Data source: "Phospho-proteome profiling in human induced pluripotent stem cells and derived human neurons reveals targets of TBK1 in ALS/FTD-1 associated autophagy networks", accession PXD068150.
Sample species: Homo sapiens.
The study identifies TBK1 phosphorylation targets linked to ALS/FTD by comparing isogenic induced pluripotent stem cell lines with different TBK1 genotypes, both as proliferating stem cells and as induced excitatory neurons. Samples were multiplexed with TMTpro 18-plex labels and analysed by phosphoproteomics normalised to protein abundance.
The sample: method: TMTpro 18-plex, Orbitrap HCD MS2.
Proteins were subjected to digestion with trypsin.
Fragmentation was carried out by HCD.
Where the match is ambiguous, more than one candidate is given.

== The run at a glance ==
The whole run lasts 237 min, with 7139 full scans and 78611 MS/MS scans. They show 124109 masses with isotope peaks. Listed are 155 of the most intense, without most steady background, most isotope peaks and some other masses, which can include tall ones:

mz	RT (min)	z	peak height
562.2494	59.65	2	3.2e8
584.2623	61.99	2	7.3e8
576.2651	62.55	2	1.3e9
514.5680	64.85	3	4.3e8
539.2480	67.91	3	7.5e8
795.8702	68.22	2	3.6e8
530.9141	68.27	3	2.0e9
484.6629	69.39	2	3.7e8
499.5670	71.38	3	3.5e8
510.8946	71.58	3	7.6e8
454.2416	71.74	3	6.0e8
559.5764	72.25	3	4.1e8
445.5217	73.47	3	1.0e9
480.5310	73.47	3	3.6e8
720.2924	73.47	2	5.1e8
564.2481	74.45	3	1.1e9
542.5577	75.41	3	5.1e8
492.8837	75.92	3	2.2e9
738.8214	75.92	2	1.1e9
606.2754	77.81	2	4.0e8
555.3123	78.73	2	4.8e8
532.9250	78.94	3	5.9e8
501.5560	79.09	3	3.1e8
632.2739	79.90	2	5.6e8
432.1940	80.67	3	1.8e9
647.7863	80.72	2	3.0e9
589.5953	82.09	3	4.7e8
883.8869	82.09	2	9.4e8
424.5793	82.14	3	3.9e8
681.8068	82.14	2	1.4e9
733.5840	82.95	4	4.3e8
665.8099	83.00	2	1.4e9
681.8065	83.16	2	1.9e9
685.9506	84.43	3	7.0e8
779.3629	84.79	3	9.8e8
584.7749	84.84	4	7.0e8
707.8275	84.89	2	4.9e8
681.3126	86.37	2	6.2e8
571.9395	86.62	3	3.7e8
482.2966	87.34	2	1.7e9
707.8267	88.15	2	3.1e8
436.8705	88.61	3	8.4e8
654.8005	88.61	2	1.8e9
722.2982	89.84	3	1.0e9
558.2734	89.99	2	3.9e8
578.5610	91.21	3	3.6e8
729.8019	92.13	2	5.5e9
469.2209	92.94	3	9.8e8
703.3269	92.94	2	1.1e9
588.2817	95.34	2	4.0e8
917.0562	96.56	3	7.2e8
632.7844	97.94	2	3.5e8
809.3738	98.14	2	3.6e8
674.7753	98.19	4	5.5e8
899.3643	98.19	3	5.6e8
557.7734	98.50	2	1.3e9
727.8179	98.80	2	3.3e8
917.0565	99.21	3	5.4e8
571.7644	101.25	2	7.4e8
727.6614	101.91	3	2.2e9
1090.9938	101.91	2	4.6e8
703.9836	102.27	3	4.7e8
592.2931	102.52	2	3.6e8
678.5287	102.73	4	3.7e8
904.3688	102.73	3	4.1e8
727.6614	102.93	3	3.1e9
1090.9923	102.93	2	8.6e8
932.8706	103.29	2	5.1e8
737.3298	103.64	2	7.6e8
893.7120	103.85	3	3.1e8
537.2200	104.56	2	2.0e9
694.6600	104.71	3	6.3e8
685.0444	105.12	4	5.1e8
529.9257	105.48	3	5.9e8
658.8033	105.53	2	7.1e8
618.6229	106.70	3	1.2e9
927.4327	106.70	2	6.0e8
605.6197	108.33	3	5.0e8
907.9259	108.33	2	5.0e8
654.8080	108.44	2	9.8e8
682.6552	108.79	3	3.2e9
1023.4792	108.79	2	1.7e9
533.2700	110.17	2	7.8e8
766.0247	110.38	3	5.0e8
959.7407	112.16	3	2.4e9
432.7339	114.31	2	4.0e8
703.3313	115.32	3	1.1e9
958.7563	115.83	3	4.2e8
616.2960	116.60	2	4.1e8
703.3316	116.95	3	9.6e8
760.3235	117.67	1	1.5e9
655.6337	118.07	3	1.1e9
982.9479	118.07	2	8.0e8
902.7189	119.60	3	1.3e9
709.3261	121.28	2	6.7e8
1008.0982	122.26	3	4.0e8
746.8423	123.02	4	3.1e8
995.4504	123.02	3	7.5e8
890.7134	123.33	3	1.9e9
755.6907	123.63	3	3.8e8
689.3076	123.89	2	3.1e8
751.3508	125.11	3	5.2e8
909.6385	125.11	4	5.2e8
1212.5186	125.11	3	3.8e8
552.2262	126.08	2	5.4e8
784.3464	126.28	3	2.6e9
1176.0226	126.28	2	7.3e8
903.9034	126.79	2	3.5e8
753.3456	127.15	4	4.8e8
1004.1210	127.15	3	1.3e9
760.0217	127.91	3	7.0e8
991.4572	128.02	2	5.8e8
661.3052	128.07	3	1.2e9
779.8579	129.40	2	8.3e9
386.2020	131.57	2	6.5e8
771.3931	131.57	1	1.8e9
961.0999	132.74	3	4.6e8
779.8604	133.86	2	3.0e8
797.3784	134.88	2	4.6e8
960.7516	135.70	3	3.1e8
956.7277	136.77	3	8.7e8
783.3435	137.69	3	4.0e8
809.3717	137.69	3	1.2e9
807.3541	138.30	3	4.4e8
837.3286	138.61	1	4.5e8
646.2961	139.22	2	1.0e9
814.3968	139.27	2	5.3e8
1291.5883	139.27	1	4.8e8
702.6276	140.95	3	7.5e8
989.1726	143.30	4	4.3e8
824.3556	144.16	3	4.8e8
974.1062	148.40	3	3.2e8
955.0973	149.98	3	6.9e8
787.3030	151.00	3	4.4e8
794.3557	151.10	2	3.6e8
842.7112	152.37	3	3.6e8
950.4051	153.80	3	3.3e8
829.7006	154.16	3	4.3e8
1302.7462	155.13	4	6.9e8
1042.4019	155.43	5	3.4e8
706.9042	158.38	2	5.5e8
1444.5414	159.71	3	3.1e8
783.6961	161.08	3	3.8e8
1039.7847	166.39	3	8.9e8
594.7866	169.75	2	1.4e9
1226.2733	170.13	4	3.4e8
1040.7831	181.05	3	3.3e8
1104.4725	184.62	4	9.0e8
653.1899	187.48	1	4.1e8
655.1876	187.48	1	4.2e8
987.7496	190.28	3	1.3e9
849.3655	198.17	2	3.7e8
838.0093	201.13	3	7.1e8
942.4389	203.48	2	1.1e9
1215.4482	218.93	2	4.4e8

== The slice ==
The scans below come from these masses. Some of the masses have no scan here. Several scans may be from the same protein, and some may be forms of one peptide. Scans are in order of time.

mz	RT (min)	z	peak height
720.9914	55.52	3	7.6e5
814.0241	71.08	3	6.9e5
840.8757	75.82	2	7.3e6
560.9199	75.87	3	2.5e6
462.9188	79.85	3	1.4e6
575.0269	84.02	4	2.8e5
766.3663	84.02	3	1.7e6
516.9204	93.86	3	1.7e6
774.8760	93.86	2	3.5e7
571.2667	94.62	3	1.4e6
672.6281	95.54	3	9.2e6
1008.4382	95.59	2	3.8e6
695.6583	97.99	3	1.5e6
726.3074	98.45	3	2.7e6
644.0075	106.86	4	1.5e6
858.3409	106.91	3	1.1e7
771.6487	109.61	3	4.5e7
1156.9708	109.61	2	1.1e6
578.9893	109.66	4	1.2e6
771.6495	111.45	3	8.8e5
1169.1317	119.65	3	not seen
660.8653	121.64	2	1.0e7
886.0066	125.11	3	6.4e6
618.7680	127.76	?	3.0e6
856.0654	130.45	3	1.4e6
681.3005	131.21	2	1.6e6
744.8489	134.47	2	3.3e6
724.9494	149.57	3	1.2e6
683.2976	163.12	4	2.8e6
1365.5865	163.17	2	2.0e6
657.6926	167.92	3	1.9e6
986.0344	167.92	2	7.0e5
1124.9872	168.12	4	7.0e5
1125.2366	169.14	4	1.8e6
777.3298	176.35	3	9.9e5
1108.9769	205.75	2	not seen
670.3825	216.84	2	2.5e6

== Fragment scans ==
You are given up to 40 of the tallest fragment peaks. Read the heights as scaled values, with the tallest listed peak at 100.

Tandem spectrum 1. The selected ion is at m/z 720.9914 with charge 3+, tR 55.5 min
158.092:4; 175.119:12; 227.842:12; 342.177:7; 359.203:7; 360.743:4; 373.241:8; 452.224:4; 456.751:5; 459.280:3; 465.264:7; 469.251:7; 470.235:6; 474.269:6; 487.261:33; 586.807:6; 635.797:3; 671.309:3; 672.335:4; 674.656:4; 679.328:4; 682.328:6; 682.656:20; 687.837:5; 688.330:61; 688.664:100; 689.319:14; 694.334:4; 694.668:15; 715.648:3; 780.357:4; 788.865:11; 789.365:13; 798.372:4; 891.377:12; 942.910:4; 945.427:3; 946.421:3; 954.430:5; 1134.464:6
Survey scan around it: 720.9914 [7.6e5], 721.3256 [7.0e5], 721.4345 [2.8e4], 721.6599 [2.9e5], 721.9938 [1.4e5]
Call: [TMTpro]-RQRS[Phospho]DQDSDSDQPSR (prob. 99%)
Peak identities: 175.119 [y1 +R], 359.203 [y3 +PS], 487.261 [y4 +Q], 689.319 [y6 +SD], 891.377 [y8 +SD], 1134.464 [y10 +QD], 373.241 [b3(2+) +[TMTpro]-RQR], 635.797 [b7(2+)], 158.092 [y1-NH3], 342.177 [y3-NH3], 469.251 [y4-H2O], 470.235 [y4-NH3], 671.309 [y6-H2O], 465.264 [b5-H3PO4(2+)], 586.807 [b7-H3PO4(2+)], 687.837 [b9-H3PO4(2+)], 788.865 [b11-H3PO4(2+)], 688.330 [precursor-H3PO4(3+)], 688.664 [precursor-H3PO4(3+) isotope], 789.365 [b11-H3PO4(2+) isotope]

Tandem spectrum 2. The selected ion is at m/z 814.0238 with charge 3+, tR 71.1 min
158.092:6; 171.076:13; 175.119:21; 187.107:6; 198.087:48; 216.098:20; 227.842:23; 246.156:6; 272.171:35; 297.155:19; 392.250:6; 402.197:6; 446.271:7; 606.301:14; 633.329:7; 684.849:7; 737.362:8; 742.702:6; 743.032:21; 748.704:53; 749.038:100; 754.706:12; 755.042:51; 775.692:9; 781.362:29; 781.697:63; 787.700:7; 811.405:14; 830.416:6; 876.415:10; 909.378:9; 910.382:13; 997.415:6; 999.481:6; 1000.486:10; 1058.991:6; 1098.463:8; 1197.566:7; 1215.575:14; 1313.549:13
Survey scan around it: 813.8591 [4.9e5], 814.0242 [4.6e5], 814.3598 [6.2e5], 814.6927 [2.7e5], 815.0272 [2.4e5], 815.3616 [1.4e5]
Call: [TMTpro]-RRPS[Phospho]GSEQS[Phospho]DNESVQSGR (prob. 50%) or [TMTpro]-RRPS[Phospho]GS[Phospho]EQSDNESVQSGR (prob. 35%) or [TMTpro]-RRPSGS[Phospho]EQS[Phospho]DNESVQSGR (prob. 5%)
Peak identities for the leading candidate: 175.119 [y1 +R], 633.329 [y6], 876.415 [y8 +NE], 997.415 [b14(2+)], 158.092 [y1-NH3], 392.250 [b4-H3PO4(2+)], 781.362 [precursor-H3PO4(3+)], 781.697 [precursor-H3PO4(3+) isotope]

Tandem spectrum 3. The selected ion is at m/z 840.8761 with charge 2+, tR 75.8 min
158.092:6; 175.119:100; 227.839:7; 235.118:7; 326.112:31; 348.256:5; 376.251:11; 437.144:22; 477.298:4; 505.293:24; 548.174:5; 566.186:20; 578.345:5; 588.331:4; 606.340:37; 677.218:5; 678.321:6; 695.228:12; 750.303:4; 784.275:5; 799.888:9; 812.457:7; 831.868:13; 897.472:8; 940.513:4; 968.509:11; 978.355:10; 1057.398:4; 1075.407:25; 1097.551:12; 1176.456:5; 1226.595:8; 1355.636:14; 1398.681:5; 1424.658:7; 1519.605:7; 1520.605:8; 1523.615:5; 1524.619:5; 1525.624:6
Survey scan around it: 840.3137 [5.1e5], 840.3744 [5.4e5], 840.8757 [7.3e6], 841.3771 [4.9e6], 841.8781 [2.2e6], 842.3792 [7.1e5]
Call: [TMTpro]-AETPHGAEEEC[Trioxidation]R (prob. 90%)
Peak identities: 175.119 [y1 +R], 326.112 [y2 +C[Trioxidation]], 784.275 [y6], 978.355 [y8 +HG], 1075.407 [y9 +P], 1176.456 [y10 +T], 376.251 [b1 +[TMTpro]-A], 505.293 [b2 +E], 606.340 [b3 +T], 897.472 [b6 +PHG], 968.509 [b7 +A], 1097.551 [b8 +E], 1226.595 [b9 +E], 1355.636 [b10 +E], 678.321 [b10(2+)], 158.092 [y1-NH3], 437.144 [y3-H2O], 566.186 [y4-H2O], 695.228 [y5-H2O], 1057.398 [y9-H2O], 588.331 [b3-H2O], 348.256 [a1], 477.298 [a2], 578.345 [a3], 940.513 [a7], 831.868 [precursor-H2O(2+)], 235.118 [int PH]

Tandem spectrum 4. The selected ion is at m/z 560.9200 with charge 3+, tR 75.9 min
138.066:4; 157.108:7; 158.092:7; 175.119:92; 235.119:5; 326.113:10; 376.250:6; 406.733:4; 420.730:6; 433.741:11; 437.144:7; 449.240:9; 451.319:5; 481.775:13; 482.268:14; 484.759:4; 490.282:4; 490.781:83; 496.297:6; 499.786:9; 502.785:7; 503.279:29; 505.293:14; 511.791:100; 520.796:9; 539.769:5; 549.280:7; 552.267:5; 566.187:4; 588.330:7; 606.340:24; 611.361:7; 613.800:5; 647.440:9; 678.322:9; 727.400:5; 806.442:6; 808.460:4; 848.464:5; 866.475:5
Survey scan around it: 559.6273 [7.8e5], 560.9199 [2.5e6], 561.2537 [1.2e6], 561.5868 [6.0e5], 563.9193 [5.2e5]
The same neutral mass as scan 3, in a different charge state and at about the same time. Recurring here: that scan's b1, b2, b3, b10(2+), y1 and y2.
Call: [TMTpro]-AETPHGAEEEC[Trioxidation]R (prob. 90%)
Peak identities: 175.119 [y1 +R], 326.113 [y2 +C[Trioxidation]], 376.250 [b1 +[TMTpro]-A], 505.293 [b2 +E], 606.340 [b3 +T], 420.730 [b5(2+) +PH], 449.240 [b6(2+) +G], 484.759 [b7(2+) +A], 549.280 [b8(2+) +E], 613.800 [b9(2+) +E], 678.322 [b10(2+) +E], 157.108 [y1-H2O], 158.092 [y1-NH3], 437.144 [y3-H2O], 566.187 [y4-H2O], 588.330 [b3-H2O]

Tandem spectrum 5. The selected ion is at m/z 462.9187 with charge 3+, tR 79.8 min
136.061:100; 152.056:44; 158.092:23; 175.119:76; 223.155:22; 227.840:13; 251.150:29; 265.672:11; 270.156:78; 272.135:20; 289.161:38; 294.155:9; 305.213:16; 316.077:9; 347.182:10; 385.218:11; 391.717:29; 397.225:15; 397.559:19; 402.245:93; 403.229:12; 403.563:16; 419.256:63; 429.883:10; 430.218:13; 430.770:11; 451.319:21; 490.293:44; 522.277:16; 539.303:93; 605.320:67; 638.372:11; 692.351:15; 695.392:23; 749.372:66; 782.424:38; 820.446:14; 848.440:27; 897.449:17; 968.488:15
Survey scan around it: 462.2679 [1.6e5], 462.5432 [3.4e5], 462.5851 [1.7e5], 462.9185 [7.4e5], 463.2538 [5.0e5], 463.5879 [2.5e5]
Call: [TMTpro]-NADSGVHLNR (prob. 99%)
Peak identities: 175.119 [y1 +R], 289.161 [y2 +N], 402.245 [y3 +L], 539.303 [y4 +H], 270.156 [y4(2+)], 638.372 [y5 +V], 695.392 [y6 +G], 782.424 [y7 +S], 391.717 [y7(2+)], 897.449 [y8 +D], 968.488 [y9 +A], 419.256 [b1 +[TMTpro]-N], 490.293 [b2 +A], 605.320 [b3 +D], 692.351 [b4 +S], 749.372 [b5 +G], 848.440 [b6 +V], 158.092 [y1-NH3], 272.135 [y2-NH3], 385.218 [y3-NH3], 522.277 [y4-NH3], 820.446 [a6], 223.155 [int HL-CO], 251.150 [int HL], 294.155 [int GVH], 305.213 [whole tag]

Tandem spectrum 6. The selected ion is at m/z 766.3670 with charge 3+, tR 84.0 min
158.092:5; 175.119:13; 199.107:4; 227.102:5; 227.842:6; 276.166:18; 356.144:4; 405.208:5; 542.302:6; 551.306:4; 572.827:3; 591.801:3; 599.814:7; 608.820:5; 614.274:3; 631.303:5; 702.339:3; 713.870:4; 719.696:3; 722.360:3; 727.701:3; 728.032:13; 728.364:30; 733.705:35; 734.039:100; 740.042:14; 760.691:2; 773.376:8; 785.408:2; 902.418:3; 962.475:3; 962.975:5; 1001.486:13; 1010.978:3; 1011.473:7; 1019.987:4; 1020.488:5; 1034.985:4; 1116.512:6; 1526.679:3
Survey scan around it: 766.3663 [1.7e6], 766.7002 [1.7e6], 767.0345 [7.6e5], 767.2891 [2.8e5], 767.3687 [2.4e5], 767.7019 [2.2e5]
Call: [TMTpro]-GRRPS[Phospho]QDDVEAAPEETR (prob. 99%)
Peak identities: 175.119 [y1 +R], 276.166 [y2 +T], 405.208 [y3 +E], 631.303 [y5 +PE], 702.339 [y6 +A], 773.376 [y7 +A], 902.418 [y8 +E], 1001.486 [y9 +V], 1116.512 [y10 +D], 158.092 [y1-NH3], 614.274 [y5-NH3], 542.302 [b7-H3PO4(2+)], 599.814 [b8-H3PO4(2+)], 713.870 [b10-H3PO4(2+)], 962.475 [b15-H3PO4(2+)], 733.705 [precursor-H3PO4(3+)], 760.691 [precursor-NH3(3+)], 356.144 [int PEE], 962.975 [b15-H3PO4(2+) isotope]

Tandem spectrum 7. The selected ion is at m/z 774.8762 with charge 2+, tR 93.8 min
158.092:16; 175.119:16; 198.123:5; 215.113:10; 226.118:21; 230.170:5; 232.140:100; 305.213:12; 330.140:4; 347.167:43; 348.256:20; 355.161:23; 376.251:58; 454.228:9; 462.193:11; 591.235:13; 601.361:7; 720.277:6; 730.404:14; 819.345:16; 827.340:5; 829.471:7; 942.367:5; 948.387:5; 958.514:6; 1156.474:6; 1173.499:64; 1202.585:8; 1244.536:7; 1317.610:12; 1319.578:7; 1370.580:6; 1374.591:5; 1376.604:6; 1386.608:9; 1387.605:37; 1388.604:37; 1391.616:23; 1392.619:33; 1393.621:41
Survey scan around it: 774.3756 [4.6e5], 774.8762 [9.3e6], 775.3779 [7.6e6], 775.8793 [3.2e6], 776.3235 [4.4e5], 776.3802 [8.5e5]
Call: [TMTpro]-APQEVEEDDGR (prob. 99%)
Peak identities: 175.119 [y1 +R], 232.140 [y2 +G], 347.167 [y3 +D], 462.193 [y4 +D], 591.235 [y5 +E], 720.277 [y6 +E], 819.345 [y7 +V], 948.387 [y8 +E], 1173.499 [y10 +PQ], 376.251 [b1 +[TMTpro]-A], 601.361 [b3 +PQ], 730.404 [b4 +E], 829.471 [b5 +V], 958.514 [b6 +E], 1202.585 [b8 +ED], 1317.610 [b9 +D], 158.092 [y1-NH3], 215.113 [y2-NH3], 330.140 [y3-NH3], 1156.474 [y10-NH3], 348.256 [a1], 198.123 [int PQ-CO], 226.118 [int PQ], 355.161 [int PQE], 454.228 [int PQEV], 305.213 [whole tag]

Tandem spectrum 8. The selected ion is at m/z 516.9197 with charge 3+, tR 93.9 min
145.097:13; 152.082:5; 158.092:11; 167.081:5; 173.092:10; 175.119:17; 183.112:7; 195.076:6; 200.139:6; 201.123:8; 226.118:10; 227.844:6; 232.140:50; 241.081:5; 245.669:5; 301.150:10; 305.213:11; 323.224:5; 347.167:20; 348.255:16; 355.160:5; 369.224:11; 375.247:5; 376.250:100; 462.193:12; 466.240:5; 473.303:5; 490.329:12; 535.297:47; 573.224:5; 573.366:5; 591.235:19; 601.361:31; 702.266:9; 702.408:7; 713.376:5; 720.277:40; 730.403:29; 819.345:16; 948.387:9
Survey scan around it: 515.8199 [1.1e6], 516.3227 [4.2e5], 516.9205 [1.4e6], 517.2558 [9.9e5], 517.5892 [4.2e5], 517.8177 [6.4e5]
The same neutral mass as scan 7, in a different charge state and at about the same time. The peaks in common include that scan's y1, y2, y3, y4, y5, y6, y7 and y8.
Call: [TMTpro]-APQEVEEDDGR (prob. 99%)
Peak identities: 175.119 [y1 +R], 232.140 [y2 +G], 347.167 [y3 +D], 462.193 [y4 +D], 591.235 [y5 +E], 720.277 [y6 +E], 819.345 [y7 +V], 948.387 [y8 +E], 376.250 [b1 +[TMTpro]-A], 473.303 [b2 +P], 601.361 [b3 +Q], 730.403 [b4 +E], 158.092 [y1-NH3], 573.224 [y5-H2O], 702.266 [y6-H2O], 713.376 [b4-NH3], 348.255 [a1], 573.366 [a3], 702.408 [a4], 226.118 [int PQ], 355.160 [int PQE], 305.213 [whole tag]

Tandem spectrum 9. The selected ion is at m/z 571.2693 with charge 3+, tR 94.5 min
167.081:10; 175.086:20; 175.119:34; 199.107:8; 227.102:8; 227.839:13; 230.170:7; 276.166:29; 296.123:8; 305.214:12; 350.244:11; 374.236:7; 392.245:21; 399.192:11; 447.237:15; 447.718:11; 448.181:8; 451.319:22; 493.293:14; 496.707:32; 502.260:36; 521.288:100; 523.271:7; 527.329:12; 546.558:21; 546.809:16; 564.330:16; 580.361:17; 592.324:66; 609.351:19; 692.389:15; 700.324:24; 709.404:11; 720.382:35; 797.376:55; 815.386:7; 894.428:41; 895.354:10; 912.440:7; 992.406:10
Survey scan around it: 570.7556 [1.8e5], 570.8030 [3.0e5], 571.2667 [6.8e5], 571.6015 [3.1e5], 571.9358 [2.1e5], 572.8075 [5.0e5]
Call: [TMTpro]-SEAQPPES[Phospho]PETR (prob. 99%)
Peak identities: 175.119 [y1 +R], 276.166 [y2 +T], 502.260 [y4 +PE], 895.354 [y7 +PES[Phospho]], 448.181 [y7(2+)], 992.406 [y8 +P], 496.707 [y8(2+)], 392.245 [b1 +[TMTpro]-S], 521.288 [b2 +E], 592.324 [b3 +A], 720.382 [b4 +Q], 700.324 [y6-H3PO4], 797.376 [y7-H3PO4], 399.192 [y7-H3PO4(2+)], 894.428 [y8-H3PO4], 447.718 [y8-H3PO4(2+)], 493.293 [a2], 564.330 [a3], 692.389 [a4], 199.107 [int PE-CO], 227.102 [int PE], 305.214 [whole tag]

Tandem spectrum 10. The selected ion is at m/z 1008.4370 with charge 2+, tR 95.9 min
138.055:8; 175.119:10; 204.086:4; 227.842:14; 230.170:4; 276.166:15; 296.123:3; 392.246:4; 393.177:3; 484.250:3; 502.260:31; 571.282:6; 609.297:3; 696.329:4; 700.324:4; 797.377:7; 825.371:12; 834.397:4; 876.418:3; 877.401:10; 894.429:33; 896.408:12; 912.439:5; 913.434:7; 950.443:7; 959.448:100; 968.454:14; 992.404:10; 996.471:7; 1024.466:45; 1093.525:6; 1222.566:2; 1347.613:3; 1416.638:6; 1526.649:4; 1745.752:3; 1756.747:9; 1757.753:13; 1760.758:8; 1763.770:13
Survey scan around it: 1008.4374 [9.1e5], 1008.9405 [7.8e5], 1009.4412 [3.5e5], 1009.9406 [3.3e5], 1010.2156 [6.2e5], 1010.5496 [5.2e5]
Relative to scan 9, the neutral mass is about 304.07 Da heavier. The peaks in common include that scan's b1, y1, y2, y4 and y8. Moved by the same mass: that scan's b2 to 825.371 (b5 here), b3 to 896.408 (b6 here), b4 to 1024.466 (b7 here).
Call: [TMTpro]-SGC[Carbamidomethyl]SEAQPPES[Phospho]PETR (prob. 99%)
Peak identities: 175.119 [y1 +R], 276.166 [y2 +T], 502.260 [y4 +PE], 992.404 [y8], 392.246 [b1 +[TMTpro]-S], 609.297 [b3 +GC[Carbamidomethyl]], 696.329 [b4 +S], 825.371 [b5 +E], 896.408 [b6 +A], 1024.466 [b7 +Q], 1347.613 [b10 +PPE], 484.250 [y4-H2O], 571.282 [y5-H3PO4], 700.324 [y6-H3PO4], 797.377 [y7-H3PO4], 894.429 [y8-H3PO4], 1093.525 [y10-H3PO4], 1222.566 [y11-H3PO4], 1526.649 [y14-H3PO4], 1416.638 [b11-H3PO4], 996.471 [a7], 959.448 [precursor-H3PO4(2+)]

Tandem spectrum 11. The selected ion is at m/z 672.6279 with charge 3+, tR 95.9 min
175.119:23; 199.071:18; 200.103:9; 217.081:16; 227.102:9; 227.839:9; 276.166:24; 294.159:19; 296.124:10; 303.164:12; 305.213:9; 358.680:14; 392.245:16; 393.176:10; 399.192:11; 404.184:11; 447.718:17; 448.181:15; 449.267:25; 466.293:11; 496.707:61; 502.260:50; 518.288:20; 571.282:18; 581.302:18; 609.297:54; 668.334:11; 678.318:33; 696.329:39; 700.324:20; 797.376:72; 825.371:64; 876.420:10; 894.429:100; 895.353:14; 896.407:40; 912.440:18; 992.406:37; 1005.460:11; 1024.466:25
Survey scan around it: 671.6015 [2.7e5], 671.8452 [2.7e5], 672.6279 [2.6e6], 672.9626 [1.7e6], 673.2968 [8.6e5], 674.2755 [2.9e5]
Same neutral mass as scan 10, in a different charge state and at about the same time. Recurring here: scan 10's b4, b5, b6, b7, y1, y2, y4 and y8.
Call: [TMTpro]-SGC[Carbamidomethyl]SEAQPPES[Phospho]PETR (prob. 99%)
Peak identities: 175.119 [y1 +R], 276.166 [y2 +T], 502.260 [y4 +PE], 895.353 [y7 +PES[Phospho]], 448.181 [y7(2+)], 992.406 [y8 +P], 496.707 [y8(2+)], 392.245 [b1 +[TMTpro]-S], 449.267 [b2 +G], 609.297 [b3 +C[Carbamidomethyl]], 696.329 [b4 +S], 825.371 [b5 +E], 896.407 [b6 +A], 1024.466 [b7 +Q], 571.282 [y5-H3PO4], 700.324 [y6-H3PO4], 797.376 [y7-H3PO4], 399.192 [y7-H3PO4(2+)], 894.429 [y8-H3PO4], 447.718 [y8-H3PO4(2+)], 678.318 [b4-H2O], 581.302 [a3], 668.334 [a4], 199.071 [int SE-H2O], 200.103 [int AQ], 217.081 [int SE], 227.102 [int PE], 305.213 [whole tag]

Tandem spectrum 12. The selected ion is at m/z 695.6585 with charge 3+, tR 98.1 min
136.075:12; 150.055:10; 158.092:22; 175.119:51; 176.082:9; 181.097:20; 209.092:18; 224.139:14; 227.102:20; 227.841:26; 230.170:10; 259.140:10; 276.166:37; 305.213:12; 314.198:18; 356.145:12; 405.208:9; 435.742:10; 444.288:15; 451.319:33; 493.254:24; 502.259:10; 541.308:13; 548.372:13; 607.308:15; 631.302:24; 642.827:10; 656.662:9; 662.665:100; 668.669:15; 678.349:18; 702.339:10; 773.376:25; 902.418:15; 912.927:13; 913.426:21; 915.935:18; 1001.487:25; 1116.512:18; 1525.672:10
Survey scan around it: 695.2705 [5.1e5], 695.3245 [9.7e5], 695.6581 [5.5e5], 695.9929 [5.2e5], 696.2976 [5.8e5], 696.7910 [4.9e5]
Call: [TMTpro]-RPS[Phospho]QDDVEAAPEETR as its M+1 isotope (prob. 99%)
Peak identities: 175.119 [y1 +R], 276.166 [y2 +T], 405.208 [y3 +E], 631.302 [y5 +PE], 702.339 [y6 +A], 773.376 [y7 +A], 902.418 [y8 +E], 1001.487 [y9 +V], 1116.512 [y10 +D], 158.092 [y1-NH3], 259.140 [y2-NH3], 1525.672 [y14-H3PO4], 314.198 [b3-H3PO4(2+)], 435.742 [b5-H3PO4(2+)], 493.254 [b6-H3PO4(2+)], 607.308 [b8-H3PO4(2+)], 642.827 [b9-H3PO4(2+)], 678.349 [b10-H3PO4(2+)], 662.665 [precursor-H3PO4(3+)], 209.092 [int PE-H2O], 227.102 [int PE], 356.145 [int PEE], 305.213 [whole tag]

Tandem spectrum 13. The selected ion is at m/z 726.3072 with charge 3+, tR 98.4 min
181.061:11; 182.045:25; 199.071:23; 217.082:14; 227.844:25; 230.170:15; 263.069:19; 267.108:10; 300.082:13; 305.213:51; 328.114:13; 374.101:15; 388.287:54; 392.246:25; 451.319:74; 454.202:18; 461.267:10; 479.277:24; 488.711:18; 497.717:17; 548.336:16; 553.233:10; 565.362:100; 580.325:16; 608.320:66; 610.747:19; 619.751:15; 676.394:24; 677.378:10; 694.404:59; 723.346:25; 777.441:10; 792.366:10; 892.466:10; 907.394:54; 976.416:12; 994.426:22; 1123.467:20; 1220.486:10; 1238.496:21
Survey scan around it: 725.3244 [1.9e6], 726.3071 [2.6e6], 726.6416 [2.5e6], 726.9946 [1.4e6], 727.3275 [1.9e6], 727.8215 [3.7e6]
Call: [TMTpro]-SSEDS[Phospho]DSEDM[Oxidation]ENK[TMTpro] (prob. 98%)
Peak identities: 451.319 [y1 +K[TMTpro]], 565.362 [y2 +N], 694.404 [y3 +E], 392.246 [b1 +[TMTpro]-S], 479.277 [b2 +S], 608.320 [b3 +E], 723.346 [b4 +D], 548.336 [y2-NH3], 676.394 [y3-H2O], 677.378 [y3-NH3], 777.441 [y4-CH4SO], 892.466 [y5-CH4SO], 461.267 [b2-H2O], 792.366 [b5-H3PO4], 907.394 [b6-H3PO4], 994.426 [b7-H3PO4], 1123.467 [b8-H3PO4], 1238.496 [b9-H3PO4], 580.325 [a3], 199.071 [int SE-H2O], 217.082 [int SE], 263.069 [int DM[Oxidation]], 305.213 [whole tag]

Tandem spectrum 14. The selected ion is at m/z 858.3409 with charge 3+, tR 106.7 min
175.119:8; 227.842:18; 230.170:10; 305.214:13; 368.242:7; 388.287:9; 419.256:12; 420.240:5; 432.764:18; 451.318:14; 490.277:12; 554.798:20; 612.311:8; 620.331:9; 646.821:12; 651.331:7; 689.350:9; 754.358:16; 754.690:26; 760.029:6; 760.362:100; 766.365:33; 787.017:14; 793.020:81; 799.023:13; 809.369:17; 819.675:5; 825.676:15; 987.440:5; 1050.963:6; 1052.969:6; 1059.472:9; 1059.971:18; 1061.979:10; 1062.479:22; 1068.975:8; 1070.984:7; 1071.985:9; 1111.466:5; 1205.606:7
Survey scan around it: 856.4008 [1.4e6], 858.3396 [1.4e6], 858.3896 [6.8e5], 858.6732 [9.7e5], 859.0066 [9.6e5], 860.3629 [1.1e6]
Call: [TMTpro]-NSNS[Phospho]NS[Phospho]DS[Phospho]DEDEQRK[TMTpro] (prob. 90%) or [TMTpro]-NS[Phospho]NSNS[Phospho]DS[Phospho]DEDEQRK[TMTpro] (prob. 5%)
Peak identities for the leading candidate: 451.318 [y1 +K[TMTpro]], 368.242 [y3(2+) +QR], 432.764 [y4(2+) +E], 490.277 [y5(2+) +D], 554.798 [y6(2+) +E], 612.311 [y7(2+) +D], 419.256 [b1 +[TMTpro]-N], 620.331 [b3 +SN], 1205.606 [y7-H2O], 646.821 [y8-H3PO4(2+)], 689.350 [b4-H3PO4], 825.676 [precursor-H3PO4(3+)], 305.214 [whole tag]

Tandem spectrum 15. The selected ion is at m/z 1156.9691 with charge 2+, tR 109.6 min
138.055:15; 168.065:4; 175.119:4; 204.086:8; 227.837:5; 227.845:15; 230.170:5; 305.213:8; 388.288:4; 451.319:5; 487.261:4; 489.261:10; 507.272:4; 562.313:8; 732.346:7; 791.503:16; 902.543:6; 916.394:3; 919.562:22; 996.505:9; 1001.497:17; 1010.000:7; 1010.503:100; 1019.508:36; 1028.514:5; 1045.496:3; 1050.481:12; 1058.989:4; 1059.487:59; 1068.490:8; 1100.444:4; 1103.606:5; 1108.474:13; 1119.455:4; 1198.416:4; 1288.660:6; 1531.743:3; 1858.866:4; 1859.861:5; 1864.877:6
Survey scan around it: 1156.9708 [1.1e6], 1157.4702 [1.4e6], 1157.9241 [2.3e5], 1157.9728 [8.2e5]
Call: [TMTpro]-S[Phospho]DQDS[Phospho]DS[Phospho]DQPSRK[TMTpro] (prob. 65%)
Peak identities: 451.319 [y1 +K[TMTpro]], 791.503 [y4 +PSR], 919.562 [y5 +Q], 902.543 [y5-NH3], 1103.606 [y7-H3PO4], 489.261 [b2-H3PO4], 732.346 [b4-H3PO4], 305.213 [whole tag]

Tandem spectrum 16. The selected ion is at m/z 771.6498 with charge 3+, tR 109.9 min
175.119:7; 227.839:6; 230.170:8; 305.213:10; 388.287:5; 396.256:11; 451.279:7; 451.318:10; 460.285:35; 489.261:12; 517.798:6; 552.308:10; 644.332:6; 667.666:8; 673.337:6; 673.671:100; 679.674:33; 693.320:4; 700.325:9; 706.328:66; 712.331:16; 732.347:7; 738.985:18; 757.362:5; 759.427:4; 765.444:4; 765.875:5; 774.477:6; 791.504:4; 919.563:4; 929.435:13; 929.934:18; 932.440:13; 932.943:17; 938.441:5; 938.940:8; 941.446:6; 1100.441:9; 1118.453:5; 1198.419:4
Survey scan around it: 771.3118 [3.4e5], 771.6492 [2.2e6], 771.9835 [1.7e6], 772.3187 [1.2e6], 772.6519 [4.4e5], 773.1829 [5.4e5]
Call: [TMTpro]-S[Phospho]DQDS[Phospho]DS[Phospho]DQPSRK[TMTpro] (prob. 95%)
Peak identities: 451.318 [y1 +K[TMTpro]], 791.504 [y4 +PSR], 396.256 [y4(2+)], 919.563 [y5 +Q], 460.285 [y5(2+)], 517.798 [y6(2+) +D], 774.477 [y4-NH3], 451.279 [y5-H2O(2+)], 552.308 [y7-H3PO4(2+)], 693.320 [y9-H3PO4(2+)], 489.261 [b2-H3PO4], 732.347 [b4-H3PO4], 738.985 [precursor-H3PO4(3+)], 305.213 [whole tag]

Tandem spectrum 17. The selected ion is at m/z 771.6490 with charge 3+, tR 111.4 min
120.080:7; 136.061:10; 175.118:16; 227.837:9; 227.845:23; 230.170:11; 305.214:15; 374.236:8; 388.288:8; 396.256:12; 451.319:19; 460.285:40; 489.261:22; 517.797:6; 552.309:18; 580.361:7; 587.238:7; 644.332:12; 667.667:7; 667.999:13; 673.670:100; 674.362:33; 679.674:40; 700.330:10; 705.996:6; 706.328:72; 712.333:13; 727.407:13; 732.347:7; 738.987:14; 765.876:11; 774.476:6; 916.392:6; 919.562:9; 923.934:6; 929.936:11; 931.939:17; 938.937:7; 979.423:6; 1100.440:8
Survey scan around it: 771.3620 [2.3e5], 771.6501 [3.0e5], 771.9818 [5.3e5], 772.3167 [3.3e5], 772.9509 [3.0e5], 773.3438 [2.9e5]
The same precursor as scan 16. Shared peaks include that scan's y1, y4(2+), y5, y5(2+) and y6(2+).
Call: [TMTpro]-S[Phospho]DQDS[Phospho]DS[Phospho]DQPSRK[TMTpro] (prob. 98%)
Peak identities: 451.319 [y1 +K[TMTpro]], 396.256 [y4(2+) +PSR], 919.562 [y5 +Q], 460.285 [y5(2+)], 517.797 [y6(2+) +D], 587.238 [b2 +[TMTpro]-S[Phospho]D], 774.476 [y4-NH3], 552.309 [y7-H3PO4(2+)], 489.261 [b2-H3PO4], 732.347 [b4-H3PO4], 738.987 [precursor-H3PO4(3+)], 305.214 [whole tag]

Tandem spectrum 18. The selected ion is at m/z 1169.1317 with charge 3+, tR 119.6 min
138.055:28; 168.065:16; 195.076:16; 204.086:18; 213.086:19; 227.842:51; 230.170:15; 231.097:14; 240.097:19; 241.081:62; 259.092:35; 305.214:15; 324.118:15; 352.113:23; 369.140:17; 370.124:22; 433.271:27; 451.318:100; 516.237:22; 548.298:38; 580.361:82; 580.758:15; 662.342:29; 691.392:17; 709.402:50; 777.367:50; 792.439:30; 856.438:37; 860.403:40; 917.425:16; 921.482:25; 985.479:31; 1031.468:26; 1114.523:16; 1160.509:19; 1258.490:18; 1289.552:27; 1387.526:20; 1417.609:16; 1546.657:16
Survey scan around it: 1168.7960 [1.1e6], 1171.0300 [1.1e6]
Call: [TMTpro]-QDNDT[Phospho]GNEEQEEEEDDEEEM[Oxidation]EEK[TMTpro] as its M+1 isotope (prob. 99%)
Peak identities: 451.318 [y1 +K[TMTpro]], 580.361 [y2 +E], 709.402 [y3 +E], 856.438 [y4 +M[Oxidation]], 985.479 [y5 +E], 1114.523 [y6 +E], 433.271 [b1 +[TMTpro]-Q], 548.298 [b2 +D], 662.342 [b3 +N], 777.367 [b4 +D], 1258.490 [b8], 1387.526 [b9 +E], 691.392 [y3-H2O], 792.439 [y4-CH4SO], 921.482 [y5-CH4SO], 860.403 [b5-H3PO4], 917.425 [b6-H3PO4], 1031.468 [b7-H3PO4], 1160.509 [b8-H3PO4], 1289.552 [b9-H3PO4], 1417.609 [b10-H3PO4], 1546.657 [b11-H3PO4], 231.097 [int EE-CO], 241.081 [int EE-H2O], 259.092 [int EE], 305.214 [whole tag]

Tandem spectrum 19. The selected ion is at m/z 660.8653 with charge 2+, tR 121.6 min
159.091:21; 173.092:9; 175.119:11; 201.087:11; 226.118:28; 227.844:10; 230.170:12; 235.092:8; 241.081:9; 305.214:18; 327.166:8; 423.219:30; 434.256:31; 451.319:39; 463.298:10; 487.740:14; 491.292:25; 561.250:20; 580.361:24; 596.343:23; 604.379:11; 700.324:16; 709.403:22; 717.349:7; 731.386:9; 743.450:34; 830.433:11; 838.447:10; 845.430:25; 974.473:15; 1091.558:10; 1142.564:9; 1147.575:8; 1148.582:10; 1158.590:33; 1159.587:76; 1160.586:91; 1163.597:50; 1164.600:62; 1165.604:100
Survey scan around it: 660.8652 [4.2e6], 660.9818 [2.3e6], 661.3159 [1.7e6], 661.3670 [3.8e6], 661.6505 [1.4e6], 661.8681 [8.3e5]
Call: [TMTpro]-WIRPQTSE (prob. 98%)
Peak identities: 235.092 [y2 +SE], 561.250 [y5 +PQT], 717.349 [y6 +R], 830.433 [y7 +I], 491.292 [b1 +[TMTpro]-W], 604.379 [b2 +I], 700.324 [y6-NH3], 743.450 [b3-NH3], 463.298 [a1], 159.091 [Imm-W], 305.214 [whole tag]

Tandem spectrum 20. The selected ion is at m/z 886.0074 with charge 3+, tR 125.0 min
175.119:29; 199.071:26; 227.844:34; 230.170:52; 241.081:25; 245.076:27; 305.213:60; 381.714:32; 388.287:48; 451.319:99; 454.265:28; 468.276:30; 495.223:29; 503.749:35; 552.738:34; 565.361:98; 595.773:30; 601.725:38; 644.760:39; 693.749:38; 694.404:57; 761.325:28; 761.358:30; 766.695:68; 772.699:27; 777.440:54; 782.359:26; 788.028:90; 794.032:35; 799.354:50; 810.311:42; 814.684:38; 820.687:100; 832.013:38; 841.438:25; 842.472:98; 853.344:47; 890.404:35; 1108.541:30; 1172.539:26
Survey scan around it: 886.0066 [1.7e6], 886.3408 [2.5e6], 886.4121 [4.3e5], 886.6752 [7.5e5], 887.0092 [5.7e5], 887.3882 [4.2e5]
Against scan 13, the neutral mass is about 479.10 Da heavier. The peaks in common include that scan's y1, y2 and y3.
Call: [TMTpro]-YRS[Phospho]S[Phospho]EDS[Phospho]DSEDM[Oxidation]ENK[TMTpro] (prob. 90%)
Peak identities: 451.319 [y1 +K[TMTpro]], 565.361 [y2 +N], 694.404 [y3 +E], 841.438 [y4 +M[Oxidation]], 1172.539 [y7 +SED], 468.276 [b1 +[TMTpro]-Y], 601.725 [b6(2+)], 777.440 [y4-CH4SO], 1108.541 [y7-CH4SO], 495.223 [b5-H3PO4(2+)], 552.738 [b6-H3PO4(2+)], 693.749 [b8-H3PO4(2+)], 853.344 [precursor-H3PO4(3+)], 305.213 [whole tag]

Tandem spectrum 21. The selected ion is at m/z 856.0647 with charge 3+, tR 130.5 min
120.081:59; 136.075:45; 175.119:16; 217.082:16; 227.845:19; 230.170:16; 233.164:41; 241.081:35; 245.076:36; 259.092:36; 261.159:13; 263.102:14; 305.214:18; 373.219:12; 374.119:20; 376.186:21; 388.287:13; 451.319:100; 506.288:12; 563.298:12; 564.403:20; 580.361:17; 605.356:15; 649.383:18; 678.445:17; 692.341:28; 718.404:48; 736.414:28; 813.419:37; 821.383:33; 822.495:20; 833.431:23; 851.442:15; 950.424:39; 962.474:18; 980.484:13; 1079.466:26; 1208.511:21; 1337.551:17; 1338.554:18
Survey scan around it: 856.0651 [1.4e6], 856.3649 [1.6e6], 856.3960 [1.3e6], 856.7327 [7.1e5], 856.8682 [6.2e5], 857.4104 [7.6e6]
Call: [TMTpro]-EEEEEEEEYDEGSNLK[TMTpro] (prob. 99%)
Peak identities: 451.319 [y1 +K[TMTpro]], 564.403 [y2 +L], 678.445 [y3 +N], 822.495 [y5 +GS], 563.298 [b2 +[TMTpro]-EE], 692.341 [b3 +E], 821.383 [b4 +E], 950.424 [b5 +E], 1079.466 [b6 +E], 1208.511 [b7 +E], 1337.551 [b8 +E], 136.075 [Imm-Y], 305.214 [whole tag], 1338.554 [b8 isotope]

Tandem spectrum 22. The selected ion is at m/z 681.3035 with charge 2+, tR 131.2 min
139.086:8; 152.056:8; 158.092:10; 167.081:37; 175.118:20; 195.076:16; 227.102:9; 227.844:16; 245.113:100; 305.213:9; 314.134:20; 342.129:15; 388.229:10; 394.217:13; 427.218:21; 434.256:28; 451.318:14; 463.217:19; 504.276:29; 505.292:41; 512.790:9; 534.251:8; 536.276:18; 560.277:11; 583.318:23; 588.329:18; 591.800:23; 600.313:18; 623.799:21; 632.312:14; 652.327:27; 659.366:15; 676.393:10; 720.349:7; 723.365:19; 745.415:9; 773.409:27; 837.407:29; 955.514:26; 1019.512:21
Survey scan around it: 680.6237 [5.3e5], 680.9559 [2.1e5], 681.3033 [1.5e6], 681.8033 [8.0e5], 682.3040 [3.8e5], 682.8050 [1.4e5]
Call: [TMTpro]-EAM[Oxidation]ANLS[Phospho]PE (prob. 99%)
Peak identities: 245.113 [y2 +PE], 434.256 [b1 +[TMTpro]-E], 505.292 [b2 +A], 652.327 [b3 +M[Oxidation]], 723.365 [b4 +A], 837.407 [b5 +N], 227.102 [y2-H2O], 314.134 [y3-H3PO4], 427.218 [y4-H3PO4], 588.329 [b3-CH4SO], 659.366 [b4-CH4SO], 773.409 [b5-CH4SO], 1019.512 [b7-H3PO4], 632.312 [precursor-H3PO4(2+)], 305.213 [whole tag]

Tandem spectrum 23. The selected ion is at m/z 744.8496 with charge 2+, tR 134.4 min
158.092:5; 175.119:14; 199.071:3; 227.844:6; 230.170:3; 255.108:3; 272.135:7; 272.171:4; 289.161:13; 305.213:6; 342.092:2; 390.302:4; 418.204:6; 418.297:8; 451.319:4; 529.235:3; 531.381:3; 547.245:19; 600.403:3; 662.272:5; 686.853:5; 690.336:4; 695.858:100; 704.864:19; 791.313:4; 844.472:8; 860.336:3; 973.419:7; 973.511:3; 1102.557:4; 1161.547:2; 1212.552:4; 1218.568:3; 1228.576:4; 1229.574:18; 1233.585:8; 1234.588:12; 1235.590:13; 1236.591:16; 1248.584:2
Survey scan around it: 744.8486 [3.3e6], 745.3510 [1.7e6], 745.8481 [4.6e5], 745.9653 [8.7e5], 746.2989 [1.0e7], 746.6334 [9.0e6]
Call: [TMTpro]-LLS[Phospho]EDEENR (prob. 99%)
Peak identities: 175.119 [y1 +R], 289.161 [y2 +N], 418.204 [y3 +E], 547.245 [y4 +E], 662.272 [y5 +D], 791.313 [y6 +E], 418.297 [b1 +[TMTpro]-L], 531.381 [b2 +L], 158.092 [y1-NH3], 272.135 [y2-NH3], 529.235 [y4-H2O], 860.336 [y7-H3PO4], 973.419 [y8-H3PO4], 600.403 [b3-H3PO4], 844.472 [b5-H3PO4], 973.511 [b6-H3PO4], 1102.557 [b7-H3PO4], 390.302 [a1], 695.858 [precursor-H3PO4(2+)], 305.213 [whole tag]

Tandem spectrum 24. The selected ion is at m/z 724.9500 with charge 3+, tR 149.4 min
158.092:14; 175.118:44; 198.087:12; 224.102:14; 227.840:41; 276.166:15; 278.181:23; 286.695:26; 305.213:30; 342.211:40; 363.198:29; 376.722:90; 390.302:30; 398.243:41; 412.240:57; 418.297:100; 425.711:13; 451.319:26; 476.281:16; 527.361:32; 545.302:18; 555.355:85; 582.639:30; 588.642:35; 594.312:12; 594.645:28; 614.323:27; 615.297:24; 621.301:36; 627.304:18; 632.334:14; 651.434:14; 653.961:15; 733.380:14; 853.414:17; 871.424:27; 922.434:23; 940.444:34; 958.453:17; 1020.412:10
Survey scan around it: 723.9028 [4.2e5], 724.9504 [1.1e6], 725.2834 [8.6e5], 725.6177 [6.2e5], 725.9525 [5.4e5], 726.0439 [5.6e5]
Call: [TMTpro]-LHQS[Phospho]ASS[Phospho]S[Phospho]TSS[Phospho]LSTR (prob. 45%) or [TMTpro]-LHQS[Phospho]AS[Phospho]SS[Phospho]TSS[Phospho]LSTR (prob. 25%) or [TMTpro]-LHQS[Phospho]AS[Phospho]S[Phospho]STSS[Phospho]LSTR (prob. 15%)
Peak identities for the leading candidate: 175.118 [y1 +R], 276.166 [y2 +T], 363.198 [y3 +S], 476.281 [y4 +L], 418.297 [b1 +[TMTpro]-L], 555.355 [b2 +H], 278.181 [b2(2+)], 342.211 [b3(2+) +Q], 425.711 [b4(2+) +S[Phospho]], 158.092 [y1-NH3], 545.302 [y5-H3PO4], 632.334 [y6-H3PO4], 733.380 [y7-H3PO4], 376.722 [b4-H3PO4(2+)], 412.240 [b5-H3PO4(2+)], 390.302 [a1], 527.361 [a2], 305.213 [whole tag]

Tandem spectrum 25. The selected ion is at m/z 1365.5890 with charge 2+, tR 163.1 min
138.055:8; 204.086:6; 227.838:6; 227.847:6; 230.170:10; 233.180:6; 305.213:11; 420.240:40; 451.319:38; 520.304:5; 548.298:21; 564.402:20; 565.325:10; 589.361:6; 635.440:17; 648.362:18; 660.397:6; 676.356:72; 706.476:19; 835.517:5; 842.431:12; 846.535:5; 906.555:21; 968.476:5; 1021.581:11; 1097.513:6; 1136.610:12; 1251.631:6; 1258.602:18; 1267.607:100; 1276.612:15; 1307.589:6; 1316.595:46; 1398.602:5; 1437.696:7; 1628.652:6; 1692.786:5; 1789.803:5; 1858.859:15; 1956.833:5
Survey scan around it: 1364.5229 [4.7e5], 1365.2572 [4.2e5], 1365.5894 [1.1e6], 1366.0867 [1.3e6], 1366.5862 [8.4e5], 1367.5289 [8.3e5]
Call: [TMTpro]-DQQPS[Phospho]GS[Phospho]EGEDDDAEAALK[TMTpro] (prob. 99%)
Peak identities: 451.319 [y1 +K[TMTpro]], 564.402 [y2 +L], 635.440 [y3 +A], 706.476 [y4 +A], 835.517 [y5 +E], 906.555 [y6 +A], 1021.581 [y7 +D], 1136.610 [y8 +D], 1251.631 [y9 +D], 1437.696 [y11 +GE], 420.240 [b1 +[TMTpro]-D], 548.298 [b2 +Q], 676.356 [b3 +Q], 1692.786 [y14-H3PO4], 1956.833 [y16-H3PO4], 842.431 [b5-H3PO4], 520.304 [a2], 648.362 [a3], 1316.595 [precursor-H3PO4(2+)], 305.213 [whole tag]

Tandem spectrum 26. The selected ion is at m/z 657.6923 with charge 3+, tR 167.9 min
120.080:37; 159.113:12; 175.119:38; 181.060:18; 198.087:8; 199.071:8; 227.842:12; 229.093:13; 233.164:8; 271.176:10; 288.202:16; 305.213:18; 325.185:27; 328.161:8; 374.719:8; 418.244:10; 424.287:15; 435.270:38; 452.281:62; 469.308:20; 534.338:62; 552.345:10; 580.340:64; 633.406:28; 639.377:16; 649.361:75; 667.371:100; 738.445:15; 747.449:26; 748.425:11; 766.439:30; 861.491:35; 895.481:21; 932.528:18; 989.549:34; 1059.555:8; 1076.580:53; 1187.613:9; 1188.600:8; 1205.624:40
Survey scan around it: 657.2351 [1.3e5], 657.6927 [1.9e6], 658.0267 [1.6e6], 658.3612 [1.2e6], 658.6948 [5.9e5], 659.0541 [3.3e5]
Call: [TMTpro]-FQSVESGANNVVFIR (prob. 99%)
Peak identities: 175.119 [y1 +R], 288.202 [y2 +I], 435.270 [y3 +F], 534.338 [y4 +V], 633.406 [y5 +V], 747.449 [y6 +N], 861.491 [y7 +N], 932.528 [y8 +A], 989.549 [y9 +G], 1076.580 [y10 +S], 1205.624 [y11 +E], 452.281 [b1 +[TMTpro]-F], 580.340 [b2 +Q], 667.371 [b3 +S], 766.439 [b4 +V], 895.481 [b5 +E], 271.176 [y2-NH3], 418.244 [y3-NH3], 1059.555 [y10-NH3], 1187.613 [y11-H2O], 1188.600 [y11-NH3], 649.361 [b3-H2O], 748.425 [b4-H2O], 424.287 [a1], 552.345 [a2], 639.377 [a3], 738.445 [a4], 229.093 [int NN], 328.161 [int NNV], 120.080 [Imm-F], 305.213 [whole tag]

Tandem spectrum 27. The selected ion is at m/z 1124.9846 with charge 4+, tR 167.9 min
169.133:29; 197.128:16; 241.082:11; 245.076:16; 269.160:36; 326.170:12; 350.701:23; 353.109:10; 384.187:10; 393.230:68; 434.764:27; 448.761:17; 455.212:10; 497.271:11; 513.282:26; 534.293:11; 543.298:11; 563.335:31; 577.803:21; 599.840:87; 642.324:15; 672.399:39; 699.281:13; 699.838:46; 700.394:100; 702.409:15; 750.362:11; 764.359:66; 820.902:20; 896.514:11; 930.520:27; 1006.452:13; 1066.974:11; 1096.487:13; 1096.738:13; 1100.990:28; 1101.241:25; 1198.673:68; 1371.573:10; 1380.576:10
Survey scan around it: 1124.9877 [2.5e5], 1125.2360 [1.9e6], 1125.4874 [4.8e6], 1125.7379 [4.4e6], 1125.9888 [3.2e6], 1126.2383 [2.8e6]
Call: none found

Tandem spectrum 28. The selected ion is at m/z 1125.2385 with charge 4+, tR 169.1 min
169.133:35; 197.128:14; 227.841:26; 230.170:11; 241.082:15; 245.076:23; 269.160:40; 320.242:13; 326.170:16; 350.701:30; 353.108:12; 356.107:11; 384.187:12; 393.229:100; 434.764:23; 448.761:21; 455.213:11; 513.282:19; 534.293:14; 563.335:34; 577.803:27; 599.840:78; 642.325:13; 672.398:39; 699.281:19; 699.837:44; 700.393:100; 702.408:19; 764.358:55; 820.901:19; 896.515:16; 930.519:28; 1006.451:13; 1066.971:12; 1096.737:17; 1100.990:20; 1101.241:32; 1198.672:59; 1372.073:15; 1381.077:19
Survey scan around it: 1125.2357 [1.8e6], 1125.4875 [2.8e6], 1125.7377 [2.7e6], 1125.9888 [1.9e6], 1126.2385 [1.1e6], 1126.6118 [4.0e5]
Call: [TMTpro]-PHDFENGEY[Phospho]WPRSPYYNVSDEISFHC[Carbamidomethyl]YDGYTLR (prob. 35%)
Peak identities: 534.293 [y4-H2O]

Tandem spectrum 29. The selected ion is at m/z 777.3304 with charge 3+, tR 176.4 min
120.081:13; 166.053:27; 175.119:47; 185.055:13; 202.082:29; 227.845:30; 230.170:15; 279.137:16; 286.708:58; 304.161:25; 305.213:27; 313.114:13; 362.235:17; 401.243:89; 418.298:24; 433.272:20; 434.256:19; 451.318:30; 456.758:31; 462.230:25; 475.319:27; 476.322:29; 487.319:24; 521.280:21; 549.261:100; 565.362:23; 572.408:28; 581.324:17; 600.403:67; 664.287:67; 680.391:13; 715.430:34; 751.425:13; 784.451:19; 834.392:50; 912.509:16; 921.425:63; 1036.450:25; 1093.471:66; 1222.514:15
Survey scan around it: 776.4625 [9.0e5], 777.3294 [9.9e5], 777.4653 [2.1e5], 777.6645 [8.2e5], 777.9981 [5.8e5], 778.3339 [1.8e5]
Call: [TMTpro]-LS[Phospho]LDS[Phospho]QEGDSGLDSGTER (prob. 99%)
Peak identities: 175.119 [y1 +R], 304.161 [y2 +E], 462.230 [y4 +GT], 549.261 [y5 +S], 664.287 [y6 +D], 834.392 [y8 +GL], 921.425 [y9 +S], 1036.450 [y10 +D], 1093.471 [y11 +G], 1222.514 [y12 +E], 418.298 [b1 +[TMTpro]-L], 487.319 [b2-H3PO4], 600.403 [b3-H3PO4], 715.430 [b4-H3PO4], 305.213 [whole tag]

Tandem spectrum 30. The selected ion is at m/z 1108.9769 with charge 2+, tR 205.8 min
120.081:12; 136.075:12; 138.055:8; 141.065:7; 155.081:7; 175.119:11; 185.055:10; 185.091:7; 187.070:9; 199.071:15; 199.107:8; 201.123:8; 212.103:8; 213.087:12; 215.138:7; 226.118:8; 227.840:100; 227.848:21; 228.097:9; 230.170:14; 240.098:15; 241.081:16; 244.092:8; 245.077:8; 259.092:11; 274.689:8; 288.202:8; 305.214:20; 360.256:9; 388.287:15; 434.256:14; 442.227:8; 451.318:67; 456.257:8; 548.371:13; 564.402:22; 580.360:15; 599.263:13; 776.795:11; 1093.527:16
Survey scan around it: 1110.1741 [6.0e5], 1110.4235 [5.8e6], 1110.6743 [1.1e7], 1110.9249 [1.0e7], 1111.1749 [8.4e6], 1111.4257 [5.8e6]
Call: no peptide assigned

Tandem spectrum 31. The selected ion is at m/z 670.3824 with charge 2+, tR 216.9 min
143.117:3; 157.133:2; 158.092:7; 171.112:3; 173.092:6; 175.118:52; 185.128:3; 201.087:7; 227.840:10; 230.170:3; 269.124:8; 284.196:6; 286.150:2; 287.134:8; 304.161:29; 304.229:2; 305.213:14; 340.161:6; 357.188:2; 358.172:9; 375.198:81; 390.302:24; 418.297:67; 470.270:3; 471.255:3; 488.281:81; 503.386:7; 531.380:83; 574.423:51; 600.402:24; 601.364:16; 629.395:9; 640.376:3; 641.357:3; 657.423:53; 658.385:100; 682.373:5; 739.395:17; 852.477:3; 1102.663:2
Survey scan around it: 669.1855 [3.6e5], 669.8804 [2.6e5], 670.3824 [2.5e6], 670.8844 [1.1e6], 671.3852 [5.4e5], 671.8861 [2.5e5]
Call: [TMTpro]-LLC[Trioxidation]GLLAER (prob. 90%)
Peak identities: 175.118 [y1 +R], 304.161 [y2 +E], 375.198 [y3 +A], 488.281 [y4 +L], 601.364 [y5 +L], 658.385 [y6 +G], 418.297 [b1 +[TMTpro]-L], 531.380 [b2 +L], 682.373 [b3 +C[Trioxidation]], 739.395 [b4 +G], 852.477 [b5 +L], 158.092 [y1-NH3], 286.150 [y2-H2O], 287.134 [y2-NH3], 357.188 [y3-H2O], 358.172 [y3-NH3], 470.270 [y4-H2O], 471.255 [y4-NH3], 640.376 [y6-H2O], 641.357 [y6-NH3], 390.302 [a1], 503.386 [a2], 143.117 [int GL-CO], 157.133 [int LA-CO], 171.112 [int GL], 173.092 [int AE-CO], 185.128 [int LA], 201.087 [int AE], 284.196 [int GLL], 305.213 [whole tag]

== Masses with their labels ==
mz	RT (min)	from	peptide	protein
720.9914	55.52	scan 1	[TMTpro]-RQRS[Phospho]DQDSDSDQPSR	CTR9
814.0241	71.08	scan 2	[TMTpro]-RRPS[Phospho]GSEQS[Phospho]DNESVQSGR (site uncertain)	CTR9
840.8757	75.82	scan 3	[TMTpro]-AETPHGAEEEC[Trioxidation]R	TACC3
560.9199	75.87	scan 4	[TMTpro]-AETPHGAEEEC[Trioxidation]R	TACC3
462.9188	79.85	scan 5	[TMTpro]-NADSGVHLNR	ZC3H14
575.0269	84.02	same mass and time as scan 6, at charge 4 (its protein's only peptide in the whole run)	[TMTpro]-GRRPS[Phospho]QDDVEAAPEETR	RECQL4 (rests on one peptide)
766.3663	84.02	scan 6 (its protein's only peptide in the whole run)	[TMTpro]-GRRPS[Phospho]QDDVEAAPEETR	RECQL4 (rests on one peptide)
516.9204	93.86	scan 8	[TMTpro]-APQEVEEDDGR	TACC3
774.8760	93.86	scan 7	[TMTpro]-APQEVEEDDGR	TACC3
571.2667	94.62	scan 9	[TMTpro]-SEAQPPES[Phospho]PETR	TACC3
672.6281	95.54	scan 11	[TMTpro]-SGC[Carbamidomethyl]SEAQPPES[Phospho]PETR	TACC3
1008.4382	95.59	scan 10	[TMTpro]-SGC[Carbamidomethyl]SEAQPPES[Phospho]PETR	TACC3
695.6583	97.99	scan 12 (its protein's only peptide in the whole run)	[TMTpro]-RPS[Phospho]QDDVEAAPEETR as its M+1 isotope	RECQL4 (rests on one peptide)
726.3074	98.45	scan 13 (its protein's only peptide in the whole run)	[TMTpro]-SSEDS[Phospho]DSEDM[Oxidation]ENK[TMTpro]	DDX10 (rests on one peptide)
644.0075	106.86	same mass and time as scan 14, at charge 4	[TMTpro]-NSNS[Phospho]NS[Phospho]DS[Phospho]DEDEQRK[TMTpro] (site uncertain)	CTR9
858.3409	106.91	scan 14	[TMTpro]-NSNS[Phospho]NS[Phospho]DS[Phospho]DEDEQRK[TMTpro] (site uncertain)	CTR9
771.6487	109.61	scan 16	[TMTpro]-S[Phospho]DQDS[Phospho]DS[Phospho]DQPSRK[TMTpro]	CTR9
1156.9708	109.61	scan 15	[TMTpro]-S[Phospho]DQDS[Phospho]DS[Phospho]DQPSRK[TMTpro] (uncertain)	CTR9, if the peptide is right
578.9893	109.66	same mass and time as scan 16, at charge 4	[TMTpro]-S[Phospho]DQDS[Phospho]DS[Phospho]DQPSRK[TMTpro]	CTR9
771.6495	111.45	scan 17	[TMTpro]-S[Phospho]DQDS[Phospho]DS[Phospho]DQPSRK[TMTpro]	CTR9
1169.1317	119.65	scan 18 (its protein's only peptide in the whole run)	[TMTpro]-QDNDT[Phospho]GNEEQEEEEDDEEEM[Oxidation]EEK[TMTpro] as its M+1 isotope	DDX10 (rests on one peptide)
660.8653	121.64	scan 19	[TMTpro]-WIRPQTSE	ZC3H14
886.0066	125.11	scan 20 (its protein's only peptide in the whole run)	[TMTpro]-YRS[Phospho]S[Phospho]EDS[Phospho]DSEDM[Oxidation]ENK[TMTpro]	DDX10 (rests on one peptide)
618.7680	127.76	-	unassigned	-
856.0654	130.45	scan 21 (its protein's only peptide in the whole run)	[TMTpro]-EEEEEEEEYDEGSNLK[TMTpro]	MLEC (rests on one peptide)
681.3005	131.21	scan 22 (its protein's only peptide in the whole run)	[TMTpro]-EAM[Oxidation]ANLS[Phospho]PE	GBA2 (rests on one peptide)
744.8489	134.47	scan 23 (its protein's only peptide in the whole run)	[TMTpro]-LLS[Phospho]EDEENR	TCF15 (rests on one peptide)
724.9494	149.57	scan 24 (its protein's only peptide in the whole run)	[TMTpro]-LHQS[Phospho]ASS[Phospho]S[Phospho]TSS[Phospho]LSTR (site uncertain)	ARHGEF11 (rests on one peptide)
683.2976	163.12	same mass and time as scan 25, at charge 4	[TMTpro]-DQQPS[Phospho]GS[Phospho]EGEDDDAEAALK[TMTpro]	THUMPD1
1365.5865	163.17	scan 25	[TMTpro]-DQQPS[Phospho]GS[Phospho]EGEDDDAEAALK[TMTpro]	THUMPD1
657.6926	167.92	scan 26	[TMTpro]-FQSVESGANNVVFIR	THUMPD1
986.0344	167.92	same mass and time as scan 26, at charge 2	[TMTpro]-FQSVESGANNVVFIR	THUMPD1
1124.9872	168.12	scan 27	unassigned	-
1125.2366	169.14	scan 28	[TMTpro]-PHDFENGEY[Phospho]WPRSPYYNVSDEISFHC[Carbamidomethyl]YDGYTLR (only a guess)	-
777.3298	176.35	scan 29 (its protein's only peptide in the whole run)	[TMTpro]-LS[Phospho]LDS[Phospho]QEGDSGLDSGTER	ARHGEF11 (rests on one peptide)
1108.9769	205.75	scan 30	unassigned	-
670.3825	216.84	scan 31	[TMTpro]-LLC[Trioxidation]GLLAER	MIF

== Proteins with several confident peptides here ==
- Scans 1, 2, 14, 16 and 17: 4 peptides of RNA polymerase-associated protein CTR9 homolog (CTR9, Q6PD62). These scans cover residues 1036-1050 and 1078-1111 of its 1173 residues. Scan 15 may belong here too.
- Scans 3, 4, 7, 8, 9, 10 and 11: 4 peptides of Transforming acidic coiled-coil-containing protein 3 (TACC3, Q9Y6A5). These scans cover residues 226-237, 377-387 and 424-438 of its 838 residues.
- Scans 5 and 19: 2 peptides of Zinc finger CCCH domain-containing protein 14 (ZC3H14, Q6PJT7). These scans cover residues 222-231 and 729-736 of its 736 residues.
- Scans 6 and 12: 2 peptides of ATP-dependent DNA helicase Q4 (RECQL4, O94761). These scans cover residues 23-39 of its 1208 residues.
- Scans 13, 18 and 20: 3 peptides of Probable ATP-dependent RNA helicase DDX10 (DDX10, Q13206). These scans cover residues 573-595 and 801-815 of its 875 residues.
- Scans 24 and 29: 2 peptides of Rho guanine nucleotide exchange factor 11 (ARHGEF11, O15085). These scans cover residues 212-229 and 648-662 of its 1522 residues.
- Scans 25 and 26: 2 peptides of THUMP domain-containing protein 1 (THUMPD1, Q9NXG2). These scans cover residues 82-100 and 117-131 of its 353 residues.